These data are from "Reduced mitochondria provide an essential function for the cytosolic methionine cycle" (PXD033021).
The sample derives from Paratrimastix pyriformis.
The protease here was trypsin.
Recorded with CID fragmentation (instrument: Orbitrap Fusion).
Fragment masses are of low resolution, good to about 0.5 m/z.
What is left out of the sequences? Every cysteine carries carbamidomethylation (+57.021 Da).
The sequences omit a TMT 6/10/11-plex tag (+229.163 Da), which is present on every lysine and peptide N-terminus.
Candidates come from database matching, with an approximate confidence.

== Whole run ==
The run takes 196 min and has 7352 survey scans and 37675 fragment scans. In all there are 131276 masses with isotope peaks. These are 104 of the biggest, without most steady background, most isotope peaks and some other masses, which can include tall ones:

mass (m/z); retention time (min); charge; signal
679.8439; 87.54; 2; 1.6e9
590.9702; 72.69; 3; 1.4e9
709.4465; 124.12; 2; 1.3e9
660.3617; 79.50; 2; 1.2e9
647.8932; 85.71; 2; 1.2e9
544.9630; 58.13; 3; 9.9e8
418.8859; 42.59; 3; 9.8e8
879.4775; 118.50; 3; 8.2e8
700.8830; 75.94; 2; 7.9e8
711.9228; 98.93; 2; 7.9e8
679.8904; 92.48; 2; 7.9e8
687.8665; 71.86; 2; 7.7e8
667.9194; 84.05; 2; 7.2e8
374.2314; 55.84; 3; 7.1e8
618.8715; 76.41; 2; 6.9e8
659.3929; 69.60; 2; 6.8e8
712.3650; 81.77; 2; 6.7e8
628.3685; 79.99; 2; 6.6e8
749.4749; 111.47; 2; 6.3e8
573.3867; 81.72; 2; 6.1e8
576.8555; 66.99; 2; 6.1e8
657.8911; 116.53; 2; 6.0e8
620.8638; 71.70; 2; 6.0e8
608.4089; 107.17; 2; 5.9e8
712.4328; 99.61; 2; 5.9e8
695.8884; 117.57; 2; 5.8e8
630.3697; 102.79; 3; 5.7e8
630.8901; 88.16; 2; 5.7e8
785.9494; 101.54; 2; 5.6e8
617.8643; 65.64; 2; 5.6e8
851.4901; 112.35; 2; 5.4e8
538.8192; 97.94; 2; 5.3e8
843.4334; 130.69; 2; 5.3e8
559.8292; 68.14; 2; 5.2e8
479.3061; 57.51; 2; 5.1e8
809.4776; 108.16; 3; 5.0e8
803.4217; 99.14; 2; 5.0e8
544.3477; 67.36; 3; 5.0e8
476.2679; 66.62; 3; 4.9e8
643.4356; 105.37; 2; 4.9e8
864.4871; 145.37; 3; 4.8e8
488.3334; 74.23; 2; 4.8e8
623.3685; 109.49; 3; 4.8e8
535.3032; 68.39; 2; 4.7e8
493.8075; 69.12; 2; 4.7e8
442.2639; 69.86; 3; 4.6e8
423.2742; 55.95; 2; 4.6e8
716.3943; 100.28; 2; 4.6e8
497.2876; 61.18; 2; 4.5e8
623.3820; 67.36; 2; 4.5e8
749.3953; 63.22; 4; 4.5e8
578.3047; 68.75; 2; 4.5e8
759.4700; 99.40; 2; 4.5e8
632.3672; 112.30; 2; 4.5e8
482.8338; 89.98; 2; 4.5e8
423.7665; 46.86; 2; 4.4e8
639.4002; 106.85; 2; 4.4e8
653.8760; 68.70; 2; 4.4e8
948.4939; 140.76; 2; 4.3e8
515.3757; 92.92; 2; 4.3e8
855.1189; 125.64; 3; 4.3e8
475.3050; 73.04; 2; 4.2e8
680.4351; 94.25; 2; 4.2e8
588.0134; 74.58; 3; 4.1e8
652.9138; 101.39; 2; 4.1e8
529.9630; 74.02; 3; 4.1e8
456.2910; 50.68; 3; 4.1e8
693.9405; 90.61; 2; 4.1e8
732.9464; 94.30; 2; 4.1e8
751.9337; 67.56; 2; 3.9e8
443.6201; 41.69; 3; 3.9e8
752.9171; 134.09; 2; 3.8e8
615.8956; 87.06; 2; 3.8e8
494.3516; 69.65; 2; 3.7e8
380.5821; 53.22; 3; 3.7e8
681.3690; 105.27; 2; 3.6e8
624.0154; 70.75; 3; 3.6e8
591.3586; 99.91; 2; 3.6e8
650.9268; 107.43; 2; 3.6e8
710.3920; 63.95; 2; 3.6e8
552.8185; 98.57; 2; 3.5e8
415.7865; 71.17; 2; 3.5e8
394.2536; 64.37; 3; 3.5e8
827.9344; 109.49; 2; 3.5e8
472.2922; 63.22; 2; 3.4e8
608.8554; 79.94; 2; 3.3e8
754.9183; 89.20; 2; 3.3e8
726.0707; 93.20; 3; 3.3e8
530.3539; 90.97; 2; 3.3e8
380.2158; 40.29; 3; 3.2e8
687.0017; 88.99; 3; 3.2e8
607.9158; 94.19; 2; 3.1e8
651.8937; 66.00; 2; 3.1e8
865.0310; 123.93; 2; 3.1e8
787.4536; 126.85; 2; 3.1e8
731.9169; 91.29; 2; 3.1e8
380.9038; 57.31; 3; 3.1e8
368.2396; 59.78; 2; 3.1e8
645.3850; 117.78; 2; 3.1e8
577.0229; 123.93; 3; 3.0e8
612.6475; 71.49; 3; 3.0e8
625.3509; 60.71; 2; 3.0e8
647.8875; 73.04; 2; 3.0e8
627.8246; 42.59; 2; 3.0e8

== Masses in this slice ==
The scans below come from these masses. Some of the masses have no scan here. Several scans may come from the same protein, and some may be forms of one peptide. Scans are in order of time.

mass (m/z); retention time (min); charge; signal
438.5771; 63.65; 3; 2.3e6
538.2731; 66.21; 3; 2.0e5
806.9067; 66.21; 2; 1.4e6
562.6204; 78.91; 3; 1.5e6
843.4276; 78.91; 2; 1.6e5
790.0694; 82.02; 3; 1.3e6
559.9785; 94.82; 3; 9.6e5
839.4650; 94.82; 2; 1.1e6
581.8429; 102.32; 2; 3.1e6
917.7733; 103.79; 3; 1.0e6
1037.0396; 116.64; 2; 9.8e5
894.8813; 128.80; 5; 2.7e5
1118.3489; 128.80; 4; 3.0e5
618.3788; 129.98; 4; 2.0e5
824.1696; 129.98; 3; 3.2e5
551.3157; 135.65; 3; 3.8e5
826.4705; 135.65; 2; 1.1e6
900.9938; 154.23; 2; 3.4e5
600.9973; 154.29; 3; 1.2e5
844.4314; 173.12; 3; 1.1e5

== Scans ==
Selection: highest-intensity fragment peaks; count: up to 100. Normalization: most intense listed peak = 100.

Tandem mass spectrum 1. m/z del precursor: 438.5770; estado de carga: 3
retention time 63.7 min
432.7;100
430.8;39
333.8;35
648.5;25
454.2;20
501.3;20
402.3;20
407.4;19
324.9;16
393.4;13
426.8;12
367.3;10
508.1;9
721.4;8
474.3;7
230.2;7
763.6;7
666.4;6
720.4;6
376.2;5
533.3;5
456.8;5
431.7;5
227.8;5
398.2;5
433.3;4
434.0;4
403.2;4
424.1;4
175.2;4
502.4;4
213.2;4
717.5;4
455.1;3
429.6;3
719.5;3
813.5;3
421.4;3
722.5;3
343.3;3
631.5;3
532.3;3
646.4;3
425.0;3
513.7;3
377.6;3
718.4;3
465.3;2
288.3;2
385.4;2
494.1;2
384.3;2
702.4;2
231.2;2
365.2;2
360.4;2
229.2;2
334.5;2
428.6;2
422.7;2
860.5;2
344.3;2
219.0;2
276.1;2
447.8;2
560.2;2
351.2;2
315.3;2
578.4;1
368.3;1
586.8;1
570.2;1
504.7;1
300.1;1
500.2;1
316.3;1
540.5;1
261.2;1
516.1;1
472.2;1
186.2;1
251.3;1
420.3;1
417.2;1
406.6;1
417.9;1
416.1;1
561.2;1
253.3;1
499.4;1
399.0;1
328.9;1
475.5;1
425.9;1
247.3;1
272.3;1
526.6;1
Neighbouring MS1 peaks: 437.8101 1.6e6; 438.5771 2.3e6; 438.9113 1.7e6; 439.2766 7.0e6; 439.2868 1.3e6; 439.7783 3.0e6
Annotated peaks:
175.2	y1 +R
288.3	y2 +L
402.3	y3 +N
501.3	y4 +V
648.5	y5 +F
430.8	y7 2+ +PD
474.3	y8 2+ +S
367.3	b1 +H
454.2	b2 +S
666.4	b4 +PD
333.8	b4 2+
813.5	b5 +F
407.4	b5 2+
456.8	b6 2+ +V
384.3	y3-H2O
533.3	b3-H2O
324.9	y5 2+ or b4-H2O 2+
432.7	precursor-H2O 3+
368.3	b1 isotope
403.2	y3 isotope
455.1	b2 isotope
502.4	y4 isotope
Candidate peptides: {"HSPDFVNLR": 0.99}
From: Nucleolar protein 10 (PAPYR_9278, A0ABQ8UDI8)

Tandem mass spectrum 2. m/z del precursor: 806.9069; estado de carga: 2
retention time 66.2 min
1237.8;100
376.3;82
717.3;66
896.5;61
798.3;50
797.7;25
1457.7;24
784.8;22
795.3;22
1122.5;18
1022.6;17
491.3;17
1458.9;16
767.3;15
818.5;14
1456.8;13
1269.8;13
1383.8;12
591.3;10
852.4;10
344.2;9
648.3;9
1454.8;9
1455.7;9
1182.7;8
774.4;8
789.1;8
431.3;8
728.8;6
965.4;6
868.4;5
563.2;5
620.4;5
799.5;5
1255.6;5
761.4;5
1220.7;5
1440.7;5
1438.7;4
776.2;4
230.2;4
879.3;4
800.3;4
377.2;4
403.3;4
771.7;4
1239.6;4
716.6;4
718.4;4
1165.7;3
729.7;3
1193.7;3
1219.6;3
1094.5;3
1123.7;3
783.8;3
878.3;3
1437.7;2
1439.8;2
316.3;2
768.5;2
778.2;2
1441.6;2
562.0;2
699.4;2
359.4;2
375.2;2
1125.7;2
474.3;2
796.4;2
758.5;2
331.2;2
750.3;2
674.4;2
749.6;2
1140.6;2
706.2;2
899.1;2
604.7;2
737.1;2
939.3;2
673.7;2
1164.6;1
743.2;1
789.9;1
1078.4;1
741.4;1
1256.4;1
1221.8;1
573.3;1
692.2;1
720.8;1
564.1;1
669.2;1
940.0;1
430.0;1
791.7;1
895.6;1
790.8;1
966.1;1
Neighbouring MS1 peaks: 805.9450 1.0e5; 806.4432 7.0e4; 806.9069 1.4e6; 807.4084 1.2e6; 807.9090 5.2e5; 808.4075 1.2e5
Annotated peaks:
376.3	y1 +K
491.3	y2 +D
717.3	y4 +PE
818.5	y5 +T
1022.6	y7 +GF
1182.7	y8 +C
1269.8	y9 +S
344.2	b1 +N
431.3	b2 +S
591.3	b3 +C
648.3	b4 +G
795.3	b5 +F
896.5	b6 +T
1122.5	b8 +PE
1237.8	b9 +D
1165.7	y8-NH3
878.3	b6-H2O
879.3	b6-NH3
1219.6	b9-H2O
1220.7	b9-NH3
316.3	a1
403.3	a2
563.2	a3
868.4	a6
1094.5	a8
798.3	precursor-H2O 2+
377.2	y1 isotope
718.4	y4 isotope
796.4	b5 isotope
1221.8	b9-NH3 isotope
Candidate peptides: {"NSCGFTPEDK": 0.99}
From: Nucleolar protein 10 (PAPYR_9278, A0ABQ8UDI8)

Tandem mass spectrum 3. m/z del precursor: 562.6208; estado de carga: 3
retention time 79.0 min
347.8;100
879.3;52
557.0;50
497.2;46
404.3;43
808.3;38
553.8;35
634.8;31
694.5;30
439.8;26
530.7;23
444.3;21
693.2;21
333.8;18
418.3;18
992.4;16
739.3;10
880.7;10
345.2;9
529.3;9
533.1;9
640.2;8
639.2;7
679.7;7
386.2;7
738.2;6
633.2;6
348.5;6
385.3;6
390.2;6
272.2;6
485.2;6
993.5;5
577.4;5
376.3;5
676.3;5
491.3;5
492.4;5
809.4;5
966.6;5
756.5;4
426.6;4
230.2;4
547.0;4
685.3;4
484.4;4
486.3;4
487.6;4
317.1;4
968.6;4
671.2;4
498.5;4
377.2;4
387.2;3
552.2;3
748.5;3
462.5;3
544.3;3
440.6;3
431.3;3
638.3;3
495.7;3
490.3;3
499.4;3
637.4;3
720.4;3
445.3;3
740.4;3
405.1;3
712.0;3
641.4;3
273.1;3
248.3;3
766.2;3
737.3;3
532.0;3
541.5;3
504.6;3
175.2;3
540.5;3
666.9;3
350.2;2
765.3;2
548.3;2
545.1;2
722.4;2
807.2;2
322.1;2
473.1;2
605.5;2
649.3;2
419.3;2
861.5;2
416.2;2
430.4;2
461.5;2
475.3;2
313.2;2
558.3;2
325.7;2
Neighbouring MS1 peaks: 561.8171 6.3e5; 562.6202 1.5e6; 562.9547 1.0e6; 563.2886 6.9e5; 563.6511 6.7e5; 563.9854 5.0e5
Annotated peaks:
175.2	y1 +R
418.3	y4 +TAA
533.1	y5 +D
693.2	y6 +C
808.3	y7 +D
879.3	y8 +A
992.4	y9 +L
345.2	b1 +D
444.3	b2 +V
694.5	b4 +LH
404.3	b5 2+ +L
439.8	b6 2+ +A
634.8	b9 2+ +DCD
529.3	a3
419.3	y4 isotope
445.3	b2 isotope
809.4	y7 isotope
Candidate peptides: {"DVLHLADCDTAAR": 0.99}
From: NAD-dependent protein deacetylase Sirt2 (PAPYR_1070, A0ABQ8UTH4)

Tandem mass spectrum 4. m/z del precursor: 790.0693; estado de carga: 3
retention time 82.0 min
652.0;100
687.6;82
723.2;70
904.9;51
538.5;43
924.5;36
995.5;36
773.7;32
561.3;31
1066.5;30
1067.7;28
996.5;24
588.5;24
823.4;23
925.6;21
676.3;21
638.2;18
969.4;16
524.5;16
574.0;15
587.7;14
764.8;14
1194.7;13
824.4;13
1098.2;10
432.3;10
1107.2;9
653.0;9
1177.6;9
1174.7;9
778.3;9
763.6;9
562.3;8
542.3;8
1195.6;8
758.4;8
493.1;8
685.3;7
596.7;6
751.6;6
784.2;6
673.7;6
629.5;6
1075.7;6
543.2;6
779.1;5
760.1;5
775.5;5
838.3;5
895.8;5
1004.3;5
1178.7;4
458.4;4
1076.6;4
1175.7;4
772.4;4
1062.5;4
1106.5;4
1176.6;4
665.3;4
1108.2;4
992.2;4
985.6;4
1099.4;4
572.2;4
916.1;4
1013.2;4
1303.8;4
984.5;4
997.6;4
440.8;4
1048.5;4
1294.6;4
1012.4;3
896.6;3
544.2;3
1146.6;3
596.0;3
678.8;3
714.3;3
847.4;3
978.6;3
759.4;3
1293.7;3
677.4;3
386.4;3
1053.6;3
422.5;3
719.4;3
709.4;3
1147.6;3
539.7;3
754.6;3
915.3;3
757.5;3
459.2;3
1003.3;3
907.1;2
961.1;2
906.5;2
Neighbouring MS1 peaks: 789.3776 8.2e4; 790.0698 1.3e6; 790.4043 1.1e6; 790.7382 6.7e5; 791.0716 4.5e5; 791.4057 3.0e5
Annotated peaks:
432.3	y4
561.3	y5 +E
676.3	y6 +D
823.4	y7 +F
924.5	y8 +T
995.5	y9 +A
1066.5	y10 +A
1194.7	y11 +Q
1293.7	y12 +V
386.4	b1 +R
1075.7	b7
538.5	b7 2+
1174.7	b8 +V
587.7	b8 2+
652.0	b9 2+ +Q
687.6	b10 2+ +A
723.2	b11 2+ +A
773.7	b12 2+ +T
904.9	b14 2+ +FD
969.4	b15 2+ +E
906.5	y8-H2O
1177.6	y11-NH3
562.3	y5 isotope
677.4	y6 isotope
824.4	y7 isotope
925.6	y8 isotope
996.5	y9 isotope
1076.6	b7 isotope
1175.7	b8 isotope
1178.7	y11-NH3 isotope
1195.6	y11 isotope
Candidate peptides: {"RPYPTACVQAATFDESVAR": 0.99}
From: NAD-dependent protein deacetylase Sirt2 (PAPYR_1070, A0ABQ8UTH4)

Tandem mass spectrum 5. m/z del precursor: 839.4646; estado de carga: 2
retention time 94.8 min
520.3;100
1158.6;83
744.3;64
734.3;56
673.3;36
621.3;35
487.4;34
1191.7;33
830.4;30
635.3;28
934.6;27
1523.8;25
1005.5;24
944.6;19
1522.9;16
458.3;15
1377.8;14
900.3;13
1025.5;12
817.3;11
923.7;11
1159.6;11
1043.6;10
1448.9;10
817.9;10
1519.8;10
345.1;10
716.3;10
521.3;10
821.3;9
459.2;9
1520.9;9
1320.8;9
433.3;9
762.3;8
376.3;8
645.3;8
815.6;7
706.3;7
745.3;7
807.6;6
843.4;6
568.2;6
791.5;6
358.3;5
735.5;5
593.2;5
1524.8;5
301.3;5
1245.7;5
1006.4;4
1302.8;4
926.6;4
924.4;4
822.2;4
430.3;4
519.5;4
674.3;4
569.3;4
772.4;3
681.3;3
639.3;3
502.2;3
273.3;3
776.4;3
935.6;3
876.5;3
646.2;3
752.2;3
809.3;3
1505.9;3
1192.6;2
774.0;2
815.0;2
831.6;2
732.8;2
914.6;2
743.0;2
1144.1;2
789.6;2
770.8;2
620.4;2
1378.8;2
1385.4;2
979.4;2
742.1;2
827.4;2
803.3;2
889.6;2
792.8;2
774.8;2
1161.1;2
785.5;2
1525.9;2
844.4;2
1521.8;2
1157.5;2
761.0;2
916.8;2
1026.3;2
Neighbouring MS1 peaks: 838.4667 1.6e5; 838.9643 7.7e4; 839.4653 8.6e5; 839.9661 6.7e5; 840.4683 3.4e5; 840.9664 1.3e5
Annotated peaks:
376.3	y1 +K
433.3	y2 +G
520.3	y3 +S
635.3	y4 +D
734.3	y5 +V
934.6	y7 +VT
1005.5	y8 +A
1191.7	y9 +W
1320.8	y10 +E
1377.8	y11 +G
301.3	b1 +A
487.4	b3 +GE
673.3	b4 +W
744.3	b5 +A
843.4	b6 +V
944.6	b7 +T
1043.6	b8 +V
1158.6	b9 +D
1245.7	b10 +S
502.2	y3-H2O
926.6	b7-H2O
1025.5	b8-H2O
273.3	a1
645.3	a4
716.3	a5 or y5-H2O
830.4	precursor-H2O 2+
521.3	y3 isotope
674.3	b4 isotope
745.3	b5 isotope
844.4	b6 isotope
935.6	y7 isotope
1006.4	y8 isotope
1026.3	b8-H2O isotope
1159.6	b9 isotope
1192.6	y9 isotope
1378.8	y11 isotope
Candidate peptides: {"AGEWAVTVDSGK": 0.99}
From: Nucleolar protein 10 (PAPYR_9278, A0ABQ8UDI8)

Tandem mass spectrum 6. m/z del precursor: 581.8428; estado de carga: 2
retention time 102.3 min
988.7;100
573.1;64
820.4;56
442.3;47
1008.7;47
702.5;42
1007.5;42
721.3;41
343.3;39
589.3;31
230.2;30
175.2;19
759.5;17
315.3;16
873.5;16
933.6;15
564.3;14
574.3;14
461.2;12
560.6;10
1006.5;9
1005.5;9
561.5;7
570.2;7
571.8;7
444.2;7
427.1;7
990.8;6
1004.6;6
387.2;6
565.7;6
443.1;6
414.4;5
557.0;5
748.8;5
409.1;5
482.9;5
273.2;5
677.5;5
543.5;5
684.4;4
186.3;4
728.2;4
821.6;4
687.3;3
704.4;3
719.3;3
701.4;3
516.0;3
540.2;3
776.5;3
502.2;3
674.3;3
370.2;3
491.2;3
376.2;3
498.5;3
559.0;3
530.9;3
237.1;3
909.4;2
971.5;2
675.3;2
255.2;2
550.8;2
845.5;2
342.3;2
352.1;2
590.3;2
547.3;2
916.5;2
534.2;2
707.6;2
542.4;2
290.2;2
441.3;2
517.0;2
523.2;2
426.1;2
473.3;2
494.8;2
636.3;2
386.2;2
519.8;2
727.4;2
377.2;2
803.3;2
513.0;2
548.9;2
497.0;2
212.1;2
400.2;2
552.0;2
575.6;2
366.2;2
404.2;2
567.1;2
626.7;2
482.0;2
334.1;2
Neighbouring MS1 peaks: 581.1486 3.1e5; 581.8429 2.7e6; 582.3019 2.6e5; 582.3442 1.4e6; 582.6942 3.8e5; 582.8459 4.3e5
Annotated peaks:
175.2	y1 +R
461.2	y4 +GND
574.3	y5 +L
721.3	y6 +F
820.4	y7 +V
343.3	b1 +L
442.3	b2 +V
589.3	b3 +F
702.5	b4 +L
759.5	b5 +G
873.5	b6 +N
988.7	b7 +D
273.2	y2-NH3
387.2	y3-NH3
444.2	y4-NH3
704.4	y6-NH3
684.4	b4-H2O
971.5	b7-NH3
315.3	a1
414.4	a2
573.1	precursor-H2O 2+
590.3	b3 isotope
821.6	y7 isotope
Candidate peptides: {"LVFLGNDR": 0.99}
From: Nucleolar protein 10 (PAPYR_9278, A0ABQ8UDI8)

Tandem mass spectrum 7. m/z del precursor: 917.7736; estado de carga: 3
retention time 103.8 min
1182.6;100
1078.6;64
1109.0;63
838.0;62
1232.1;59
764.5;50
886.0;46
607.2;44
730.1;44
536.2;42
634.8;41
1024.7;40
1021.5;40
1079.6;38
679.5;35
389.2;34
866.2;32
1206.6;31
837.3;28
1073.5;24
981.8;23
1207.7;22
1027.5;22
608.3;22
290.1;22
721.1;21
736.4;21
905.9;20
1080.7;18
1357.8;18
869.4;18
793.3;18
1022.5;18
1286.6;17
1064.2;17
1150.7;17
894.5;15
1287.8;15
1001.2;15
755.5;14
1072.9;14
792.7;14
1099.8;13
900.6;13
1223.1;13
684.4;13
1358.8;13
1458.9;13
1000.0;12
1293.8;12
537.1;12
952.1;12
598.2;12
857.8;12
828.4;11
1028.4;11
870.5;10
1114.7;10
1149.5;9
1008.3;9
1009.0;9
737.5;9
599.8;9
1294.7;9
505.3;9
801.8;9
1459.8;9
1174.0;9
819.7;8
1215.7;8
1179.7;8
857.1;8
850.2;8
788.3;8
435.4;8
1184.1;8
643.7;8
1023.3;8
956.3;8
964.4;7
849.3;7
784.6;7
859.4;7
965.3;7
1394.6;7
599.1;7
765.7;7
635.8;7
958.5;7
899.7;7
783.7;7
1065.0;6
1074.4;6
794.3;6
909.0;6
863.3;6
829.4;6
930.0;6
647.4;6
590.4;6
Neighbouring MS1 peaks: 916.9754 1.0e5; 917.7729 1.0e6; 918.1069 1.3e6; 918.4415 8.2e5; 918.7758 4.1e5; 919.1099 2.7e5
Annotated peaks:
290.1	y2 +DR
389.2	y3 +V
536.2	y4 +F
607.2	y5 +A
736.4	y6 +E
964.4	y8 +DL
1021.5	y9 +G
1078.6	y10 +G
1149.5	y11 +A
1206.6	y12 +G
647.4	y13 2+ +S
1394.6	y14 +T
819.7	y17 2+ +TAA
684.4	b6
869.4	b9 +GGA
1027.5	b11 +SA
1215.7	b13 +ST
1286.6	b14 +A
643.7	b14 2+
1357.8	b15 +A
679.5	b15 2+
730.1	b16 2+ +T
801.8	b18 2+ +SG
837.3	b19 2+ +A
866.2	b20 2+ +G
894.5	b21 2+ +G
952.1	b22 2+ +D
1072.9	b24 2+ +LE
1109.0	b25 2+ +A
1232.1	b27 2+ +FV
634.8	b14-H2O 2+
764.5	b17-H2O 2+
828.4	b19-H2O 2+
857.1	b20-H2O 2+
1064.2	b24-H2O 2+
537.1	y4 isotope
608.3	y5 isotope
737.5	y6 isotope
870.5	b9 isotope
1022.5	y9 isotope
1028.4	b11 isotope
1079.6	y10 isotope
1207.7	y12 isotope
1287.8	b14 isotope
1358.8	b15 isotope
Candidate peptides: {"GGPGGEGGASASTAATSGAGGDLEAFVDR": 0.99}
From: NAD-dependent protein deacetylase Sirt2 (PAPYR_1070, A0ABQ8UTH4)

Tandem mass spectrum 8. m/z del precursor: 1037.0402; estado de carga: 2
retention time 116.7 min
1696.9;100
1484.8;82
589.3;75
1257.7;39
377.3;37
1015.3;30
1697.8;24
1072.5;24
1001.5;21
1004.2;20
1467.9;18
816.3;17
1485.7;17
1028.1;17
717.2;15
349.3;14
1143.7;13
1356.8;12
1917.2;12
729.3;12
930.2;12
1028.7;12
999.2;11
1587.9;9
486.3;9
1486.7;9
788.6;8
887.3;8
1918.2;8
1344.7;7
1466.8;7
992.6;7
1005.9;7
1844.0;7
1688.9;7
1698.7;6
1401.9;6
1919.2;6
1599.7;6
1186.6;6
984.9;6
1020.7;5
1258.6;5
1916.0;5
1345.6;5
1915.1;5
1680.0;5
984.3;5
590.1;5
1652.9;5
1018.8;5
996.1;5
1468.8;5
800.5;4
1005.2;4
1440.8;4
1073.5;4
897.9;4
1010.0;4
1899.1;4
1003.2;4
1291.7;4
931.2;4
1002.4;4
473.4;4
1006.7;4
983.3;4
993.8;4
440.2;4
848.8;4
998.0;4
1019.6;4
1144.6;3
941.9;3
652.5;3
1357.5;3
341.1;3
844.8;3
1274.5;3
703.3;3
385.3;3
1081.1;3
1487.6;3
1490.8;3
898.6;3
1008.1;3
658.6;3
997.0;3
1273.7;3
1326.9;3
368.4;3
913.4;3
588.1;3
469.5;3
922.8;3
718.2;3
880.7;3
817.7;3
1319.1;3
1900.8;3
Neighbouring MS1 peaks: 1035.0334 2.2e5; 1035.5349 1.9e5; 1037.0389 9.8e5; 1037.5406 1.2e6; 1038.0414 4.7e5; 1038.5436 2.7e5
Annotated peaks:
385.3	y3 +PLR
486.3	y4 +T
729.3	y6 +GW
800.5	y7 +A
1143.7	y11
1257.7	y12 +N
1356.8	y13 +V
1484.8	y14 +Q
1599.7	y15 +D
1696.9	y16 +P
377.3	b1 +F
589.3	b3 +PD
717.2	b4 +Q
816.3	b5 +V
930.2	b6 +N
1186.6	b9 +AAN
1273.7	b10 +S
1344.7	b11 +A
1587.9	b13 +GW
1688.9	b14 +T
1899.1	b16 +PL
1466.8	y14-H2O
1467.9	y14-NH3
913.4	b6-NH3
349.3	a1
1001.5	b7 or y9
1072.5	y10 or b8
1028.1	precursor-H2O 2+
590.1	b3 isotope
718.2	b4 isotope
931.2	b6 isotope
1144.6	y11 isotope
1258.6	y12 isotope
1345.6	b11 isotope
1468.8	y14-NH3 isotope
1485.7	y14 isotope
1697.8	y16 isotope
Candidate peptides: {"FPDQVNAANSAGWTPLR": 0.99}
From: Nucleolar protein 10 (PAPYR_9278, A0ABQ8UDI8)

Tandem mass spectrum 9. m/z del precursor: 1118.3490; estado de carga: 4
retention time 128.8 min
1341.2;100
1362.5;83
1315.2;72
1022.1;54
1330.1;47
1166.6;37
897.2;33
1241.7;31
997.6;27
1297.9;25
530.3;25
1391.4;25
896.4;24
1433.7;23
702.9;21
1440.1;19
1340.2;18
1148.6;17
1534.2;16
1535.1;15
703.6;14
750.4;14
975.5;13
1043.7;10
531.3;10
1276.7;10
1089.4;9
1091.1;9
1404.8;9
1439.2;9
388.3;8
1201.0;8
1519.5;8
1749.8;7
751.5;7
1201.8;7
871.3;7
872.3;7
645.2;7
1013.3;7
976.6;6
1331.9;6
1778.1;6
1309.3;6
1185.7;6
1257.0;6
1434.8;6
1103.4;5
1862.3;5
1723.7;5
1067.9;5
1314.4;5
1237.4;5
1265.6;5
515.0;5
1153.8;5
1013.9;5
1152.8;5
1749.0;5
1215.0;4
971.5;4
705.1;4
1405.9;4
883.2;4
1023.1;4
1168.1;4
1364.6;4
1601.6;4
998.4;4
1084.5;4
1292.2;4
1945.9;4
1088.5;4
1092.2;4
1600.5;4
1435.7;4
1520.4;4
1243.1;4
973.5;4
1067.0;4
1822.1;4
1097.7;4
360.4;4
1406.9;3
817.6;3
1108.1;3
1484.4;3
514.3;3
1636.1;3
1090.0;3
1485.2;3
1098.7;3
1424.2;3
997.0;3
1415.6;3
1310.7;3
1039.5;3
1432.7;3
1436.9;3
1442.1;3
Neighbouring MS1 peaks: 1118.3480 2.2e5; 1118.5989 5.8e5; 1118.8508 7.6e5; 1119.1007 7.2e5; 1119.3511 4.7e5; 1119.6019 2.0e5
Annotated peaks:
530.3	y4
645.2	y5 +D
871.3	y7 +PE
514.3	y8 2+ +R
1404.8	y11 +TFE
702.9	y11 2+
1148.6	y21 2+
1340.2	y25 2+
1600.5	y27 2+ +YK
1636.1	y28 2+ +A
1091.1	y28 3+
388.3	b2 +AS
750.4	b6
975.5	b8 +PQ
896.4	b13 2+
1152.8	b19 2+
1534.2	b27 2+
360.4	a2
1201.0	b20 2+ or b31 3+
531.3	y4 isotope
751.5	b6 isotope
976.6	b8 isotope
1405.9	y11 isotope
Candidate peptides: {"ASPPPAPQPQAYKPASEAGPAGPIVLDTFERPEDLLER": 0.90}
From: Sde2 N-terminal ubiquitin domain-containing protein (PAPYR_97, A0ABQ8UZV0)

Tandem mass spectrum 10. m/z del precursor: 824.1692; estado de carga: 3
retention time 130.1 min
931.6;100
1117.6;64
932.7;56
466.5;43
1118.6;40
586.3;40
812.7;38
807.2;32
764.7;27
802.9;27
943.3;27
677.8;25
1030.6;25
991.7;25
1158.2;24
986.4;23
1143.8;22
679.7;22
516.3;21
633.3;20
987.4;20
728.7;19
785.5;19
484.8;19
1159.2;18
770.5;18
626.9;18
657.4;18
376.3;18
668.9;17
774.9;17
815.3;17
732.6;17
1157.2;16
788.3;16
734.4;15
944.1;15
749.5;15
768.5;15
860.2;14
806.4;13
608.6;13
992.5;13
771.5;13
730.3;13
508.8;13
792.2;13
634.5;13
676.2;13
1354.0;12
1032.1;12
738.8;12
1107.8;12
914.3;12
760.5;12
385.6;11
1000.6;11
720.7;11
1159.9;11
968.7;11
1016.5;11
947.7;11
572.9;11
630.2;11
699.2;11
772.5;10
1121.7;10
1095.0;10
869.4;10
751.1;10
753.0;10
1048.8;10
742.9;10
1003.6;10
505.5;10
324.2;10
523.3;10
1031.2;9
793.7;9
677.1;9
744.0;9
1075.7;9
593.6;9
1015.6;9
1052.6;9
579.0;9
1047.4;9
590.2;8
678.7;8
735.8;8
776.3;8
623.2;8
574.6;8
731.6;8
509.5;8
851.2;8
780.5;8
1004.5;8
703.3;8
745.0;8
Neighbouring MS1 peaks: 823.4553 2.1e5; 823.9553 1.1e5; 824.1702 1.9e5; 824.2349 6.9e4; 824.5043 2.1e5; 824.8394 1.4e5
Annotated peaks:
376.3	y1 +K
931.6	y4 +PTK
466.5	y4 2+
1143.8	y6 +LV
1354.0	y8 +PI
742.9	y9 2+ +M
807.2	y10 2+ +E
851.2	y11 2+ +S
943.3	y13 2+ +AL
1000.6	y14 2+ +D
586.3	b3 +QLD
657.4	b4 +A
986.4	b7 +LSE
1117.6	b8 +M
770.5	b5 or b12 2+
932.7	y4 isotope
1118.6	b8 isotope
Candidate peptides: {"QLDALSEMPILVPTKK": 0.99}
From: Sde2 N-terminal ubiquitin domain-containing protein (PAPYR_97, A0ABQ8UZV0)

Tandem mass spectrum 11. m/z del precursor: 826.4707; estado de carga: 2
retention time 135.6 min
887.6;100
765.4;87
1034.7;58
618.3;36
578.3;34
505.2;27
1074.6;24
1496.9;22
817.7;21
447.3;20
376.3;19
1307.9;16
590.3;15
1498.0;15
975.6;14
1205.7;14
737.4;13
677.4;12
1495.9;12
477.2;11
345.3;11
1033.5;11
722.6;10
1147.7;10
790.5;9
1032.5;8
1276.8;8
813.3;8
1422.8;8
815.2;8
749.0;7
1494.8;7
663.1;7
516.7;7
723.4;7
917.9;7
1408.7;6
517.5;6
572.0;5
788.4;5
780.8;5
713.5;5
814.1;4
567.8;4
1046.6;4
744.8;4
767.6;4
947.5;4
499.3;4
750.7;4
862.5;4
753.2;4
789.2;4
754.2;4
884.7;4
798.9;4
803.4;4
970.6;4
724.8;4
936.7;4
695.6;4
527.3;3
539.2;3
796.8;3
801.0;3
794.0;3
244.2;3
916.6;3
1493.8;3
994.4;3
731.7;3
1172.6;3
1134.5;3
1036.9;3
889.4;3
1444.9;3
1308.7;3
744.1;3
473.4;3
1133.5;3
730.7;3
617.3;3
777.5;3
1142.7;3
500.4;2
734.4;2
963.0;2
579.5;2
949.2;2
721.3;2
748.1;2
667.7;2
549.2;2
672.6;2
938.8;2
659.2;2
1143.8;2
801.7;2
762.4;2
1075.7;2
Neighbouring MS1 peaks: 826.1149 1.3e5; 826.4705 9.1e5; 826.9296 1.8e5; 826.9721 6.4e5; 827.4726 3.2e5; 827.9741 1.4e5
Annotated peaks:
376.3	y1 +K
447.3	y2 +A
578.3	y3 +M
677.4	y4 +V
790.5	y5 +L
887.6	y6 +P
1034.7	y7 +F
1147.7	y8 +I
1307.9	y9 +C
345.3	b1 +D
505.2	b2 +C
618.3	b3 +I
765.4	b4 +F
862.5	b5 +P
975.6	b6 +L
1074.6	b7 +V
1205.7	b8 +M
1276.8	b9 +A
477.2	a2
590.3	a3
737.4	a4
947.5	a6
817.7	precursor-H2O 2+
1075.7	b7 isotope
1308.7	y9 isotope
Candidate peptides: {"DCIFPLVMAK": 0.99}
From: Queuine tRNA-ribosyltransferase accessory subunit 2 (PAPYR_5317, A0ABQ8UHU0)

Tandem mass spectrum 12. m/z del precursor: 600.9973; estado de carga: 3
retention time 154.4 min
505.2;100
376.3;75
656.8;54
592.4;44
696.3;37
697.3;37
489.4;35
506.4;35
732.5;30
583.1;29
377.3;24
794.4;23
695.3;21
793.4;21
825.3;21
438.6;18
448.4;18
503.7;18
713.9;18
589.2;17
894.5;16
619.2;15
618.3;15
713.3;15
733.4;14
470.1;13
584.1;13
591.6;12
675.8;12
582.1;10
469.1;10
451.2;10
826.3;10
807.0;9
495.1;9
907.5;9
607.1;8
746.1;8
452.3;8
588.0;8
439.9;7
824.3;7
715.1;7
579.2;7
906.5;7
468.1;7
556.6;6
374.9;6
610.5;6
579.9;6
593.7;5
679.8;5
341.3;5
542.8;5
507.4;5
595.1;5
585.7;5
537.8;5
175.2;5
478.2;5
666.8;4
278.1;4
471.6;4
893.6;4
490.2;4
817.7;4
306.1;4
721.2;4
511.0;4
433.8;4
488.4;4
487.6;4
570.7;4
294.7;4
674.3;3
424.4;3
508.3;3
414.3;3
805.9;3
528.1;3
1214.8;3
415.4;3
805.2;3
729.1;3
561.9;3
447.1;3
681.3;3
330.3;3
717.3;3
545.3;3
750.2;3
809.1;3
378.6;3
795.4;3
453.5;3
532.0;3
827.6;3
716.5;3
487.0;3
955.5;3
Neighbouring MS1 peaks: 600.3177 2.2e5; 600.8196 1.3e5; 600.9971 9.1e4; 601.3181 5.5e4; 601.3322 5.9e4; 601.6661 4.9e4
Annotated peaks:
376.3	y1 +K
489.4	y2 +I
824.3	b4
955.5	b5 +M
656.8	b8 2+ +EEV
713.3	y9 2+ or b9 2+
Candidate peptides: {"FNWFMEEVIK": 0.85}
From: bleomycin hydrolase (PAPYR_1056, A0ABQ8UWC1)

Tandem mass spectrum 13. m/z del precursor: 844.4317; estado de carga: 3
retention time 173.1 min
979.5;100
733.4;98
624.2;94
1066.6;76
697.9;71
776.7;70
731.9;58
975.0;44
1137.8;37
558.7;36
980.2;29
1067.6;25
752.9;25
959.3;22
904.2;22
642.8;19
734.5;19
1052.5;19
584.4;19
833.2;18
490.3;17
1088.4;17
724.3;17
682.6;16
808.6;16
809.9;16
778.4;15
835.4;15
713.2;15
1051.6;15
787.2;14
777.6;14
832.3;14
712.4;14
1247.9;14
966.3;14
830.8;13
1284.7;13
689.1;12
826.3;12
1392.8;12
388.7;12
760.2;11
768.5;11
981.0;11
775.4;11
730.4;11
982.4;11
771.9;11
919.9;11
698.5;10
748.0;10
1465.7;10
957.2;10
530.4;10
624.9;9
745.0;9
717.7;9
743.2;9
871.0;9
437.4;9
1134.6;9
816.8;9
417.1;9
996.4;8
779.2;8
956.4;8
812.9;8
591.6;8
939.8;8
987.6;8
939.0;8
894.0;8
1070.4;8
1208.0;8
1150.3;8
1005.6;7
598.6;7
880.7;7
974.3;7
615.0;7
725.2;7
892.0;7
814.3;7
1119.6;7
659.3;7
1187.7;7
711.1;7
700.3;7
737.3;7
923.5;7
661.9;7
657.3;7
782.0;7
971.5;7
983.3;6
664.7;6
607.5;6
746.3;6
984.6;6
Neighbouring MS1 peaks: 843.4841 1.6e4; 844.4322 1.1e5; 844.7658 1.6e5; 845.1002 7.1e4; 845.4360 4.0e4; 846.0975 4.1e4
Annotated peaks:
437.4	y3 +FDR
584.4	y4 +F
979.5	y8
490.3	y8 2+
1066.6	y9 +S
1137.8	y10 +A
1284.7	y11 +F
642.8	y11 2+
1005.6	b7
1134.6	b8 +E
1247.9	b9 +L
697.9	b10 2+ +F
1465.7	b11 +A
733.4	b11 2+
939.0	b15 2+
987.6	b7-H2O
689.1	b10-H2O 2+
776.7	b5 or b12 2+
1067.6	y9 isotope
Candidate peptides: {"DQFGVQTELFASPLNAFFDR": 0.99}
From: Ubiquitin thioesterase OTU1 (PAPYR_8426, A0ABQ8UAQ2)

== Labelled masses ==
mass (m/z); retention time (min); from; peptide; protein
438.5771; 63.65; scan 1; HSPDFVNLR; Nucleolar protein 10 (A0ABQ8UDI8)
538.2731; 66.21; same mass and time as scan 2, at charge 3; NSCGFTPEDK; Nucleolar protein 10 (A0ABQ8UDI8)
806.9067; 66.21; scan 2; NSCGFTPEDK; Nucleolar protein 10 (A0ABQ8UDI8)
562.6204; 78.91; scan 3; DVLHLADCDTAAR; NAD-dependent protein deacetylase Sirt2 (A0ABQ8UTH4)
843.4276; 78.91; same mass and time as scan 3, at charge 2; DVLHLADCDTAAR; NAD-dependent protein deacetylase Sirt2 (A0ABQ8UTH4)
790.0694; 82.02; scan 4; RPYPTACVQAATFDESVAR; NAD-dependent protein deacetylase Sirt2 (A0ABQ8UTH4)
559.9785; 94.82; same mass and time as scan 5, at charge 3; AGEWAVTVDSGK; Nucleolar protein 10 (A0ABQ8UDI8)
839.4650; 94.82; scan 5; AGEWAVTVDSGK; Nucleolar protein 10 (A0ABQ8UDI8)
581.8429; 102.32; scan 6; LVFLGNDR; Nucleolar protein 10 (A0ABQ8UDI8)
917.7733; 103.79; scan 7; GGPGGEGGASASTAATSGAGGDLEAFVDR; NAD-dependent protein deacetylase Sirt2 (A0ABQ8UTH4)
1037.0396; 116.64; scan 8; FPDQVNAANSAGWTPLR; Nucleolar protein 10 (A0ABQ8UDI8)
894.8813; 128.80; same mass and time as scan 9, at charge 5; ASPPPAPQPQAYKPASEAGPAGPIVLDTFERPEDLLER; Sde2 N-terminal ubiquitin domain-containing protein (A0ABQ8UZV0)
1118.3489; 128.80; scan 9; ASPPPAPQPQAYKPASEAGPAGPIVLDTFERPEDLLER; Sde2 N-terminal ubiquitin domain-containing protein (A0ABQ8UZV0)
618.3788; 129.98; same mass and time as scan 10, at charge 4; QLDALSEMPILVPTKK; Sde2 N-terminal ubiquitin domain-containing protein (A0ABQ8UZV0)
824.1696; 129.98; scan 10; QLDALSEMPILVPTKK; Sde2 N-terminal ubiquitin domain-containing protein (A0ABQ8UZV0)
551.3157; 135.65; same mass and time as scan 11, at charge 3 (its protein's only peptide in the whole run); DCIFPLVMAK; Queuine tRNA-ribosyltransferase accessory subunit 2 (A0ABQ8UHU0) (rests on one peptide)
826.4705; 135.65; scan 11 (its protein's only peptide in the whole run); DCIFPLVMAK; Queuine tRNA-ribosyltransferase accessory subunit 2 (A0ABQ8UHU0) (rests on one peptide)
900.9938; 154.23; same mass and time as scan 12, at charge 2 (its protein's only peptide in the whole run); FNWFMEEVIK; bleomycin hydrolase (A0ABQ8UWC1) (rests on one peptide)
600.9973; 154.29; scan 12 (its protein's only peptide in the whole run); FNWFMEEVIK; bleomycin hydrolase (A0ABQ8UWC1) (rests on one peptide)
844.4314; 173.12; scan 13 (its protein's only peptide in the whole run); DQFGVQTELFASPLNAFFDR; Ubiquitin thioesterase OTU1 (A0ABQ8UAQ2) (rests on one peptide)

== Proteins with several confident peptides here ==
- Scans 1, 2, 5, 6 and 8: 5 peptides of Nucleolar protein 10 (PAPYR_9278, A0ABQ8UDI8). These scans cover residues 101-108, 921-932, 1062-1078, 1112-1120 and 1190-1199 of its 1216 residues.
- Scans 3, 4 and 7: 3 peptides of NAD-dependent protein deacetylase Sirt2 (PAPYR_1070, A0ABQ8UTH4). These scans cover residues 110-138, 300-318 and 400-412 of its 1387 residues.
- Scans 9 and 10: 2 peptides of Sde2 N-terminal ubiquitin domain-containing protein (PAPYR_97, A0ABQ8UZV0). These scans cover residues 298-313 and 336-373 of its 444 residues.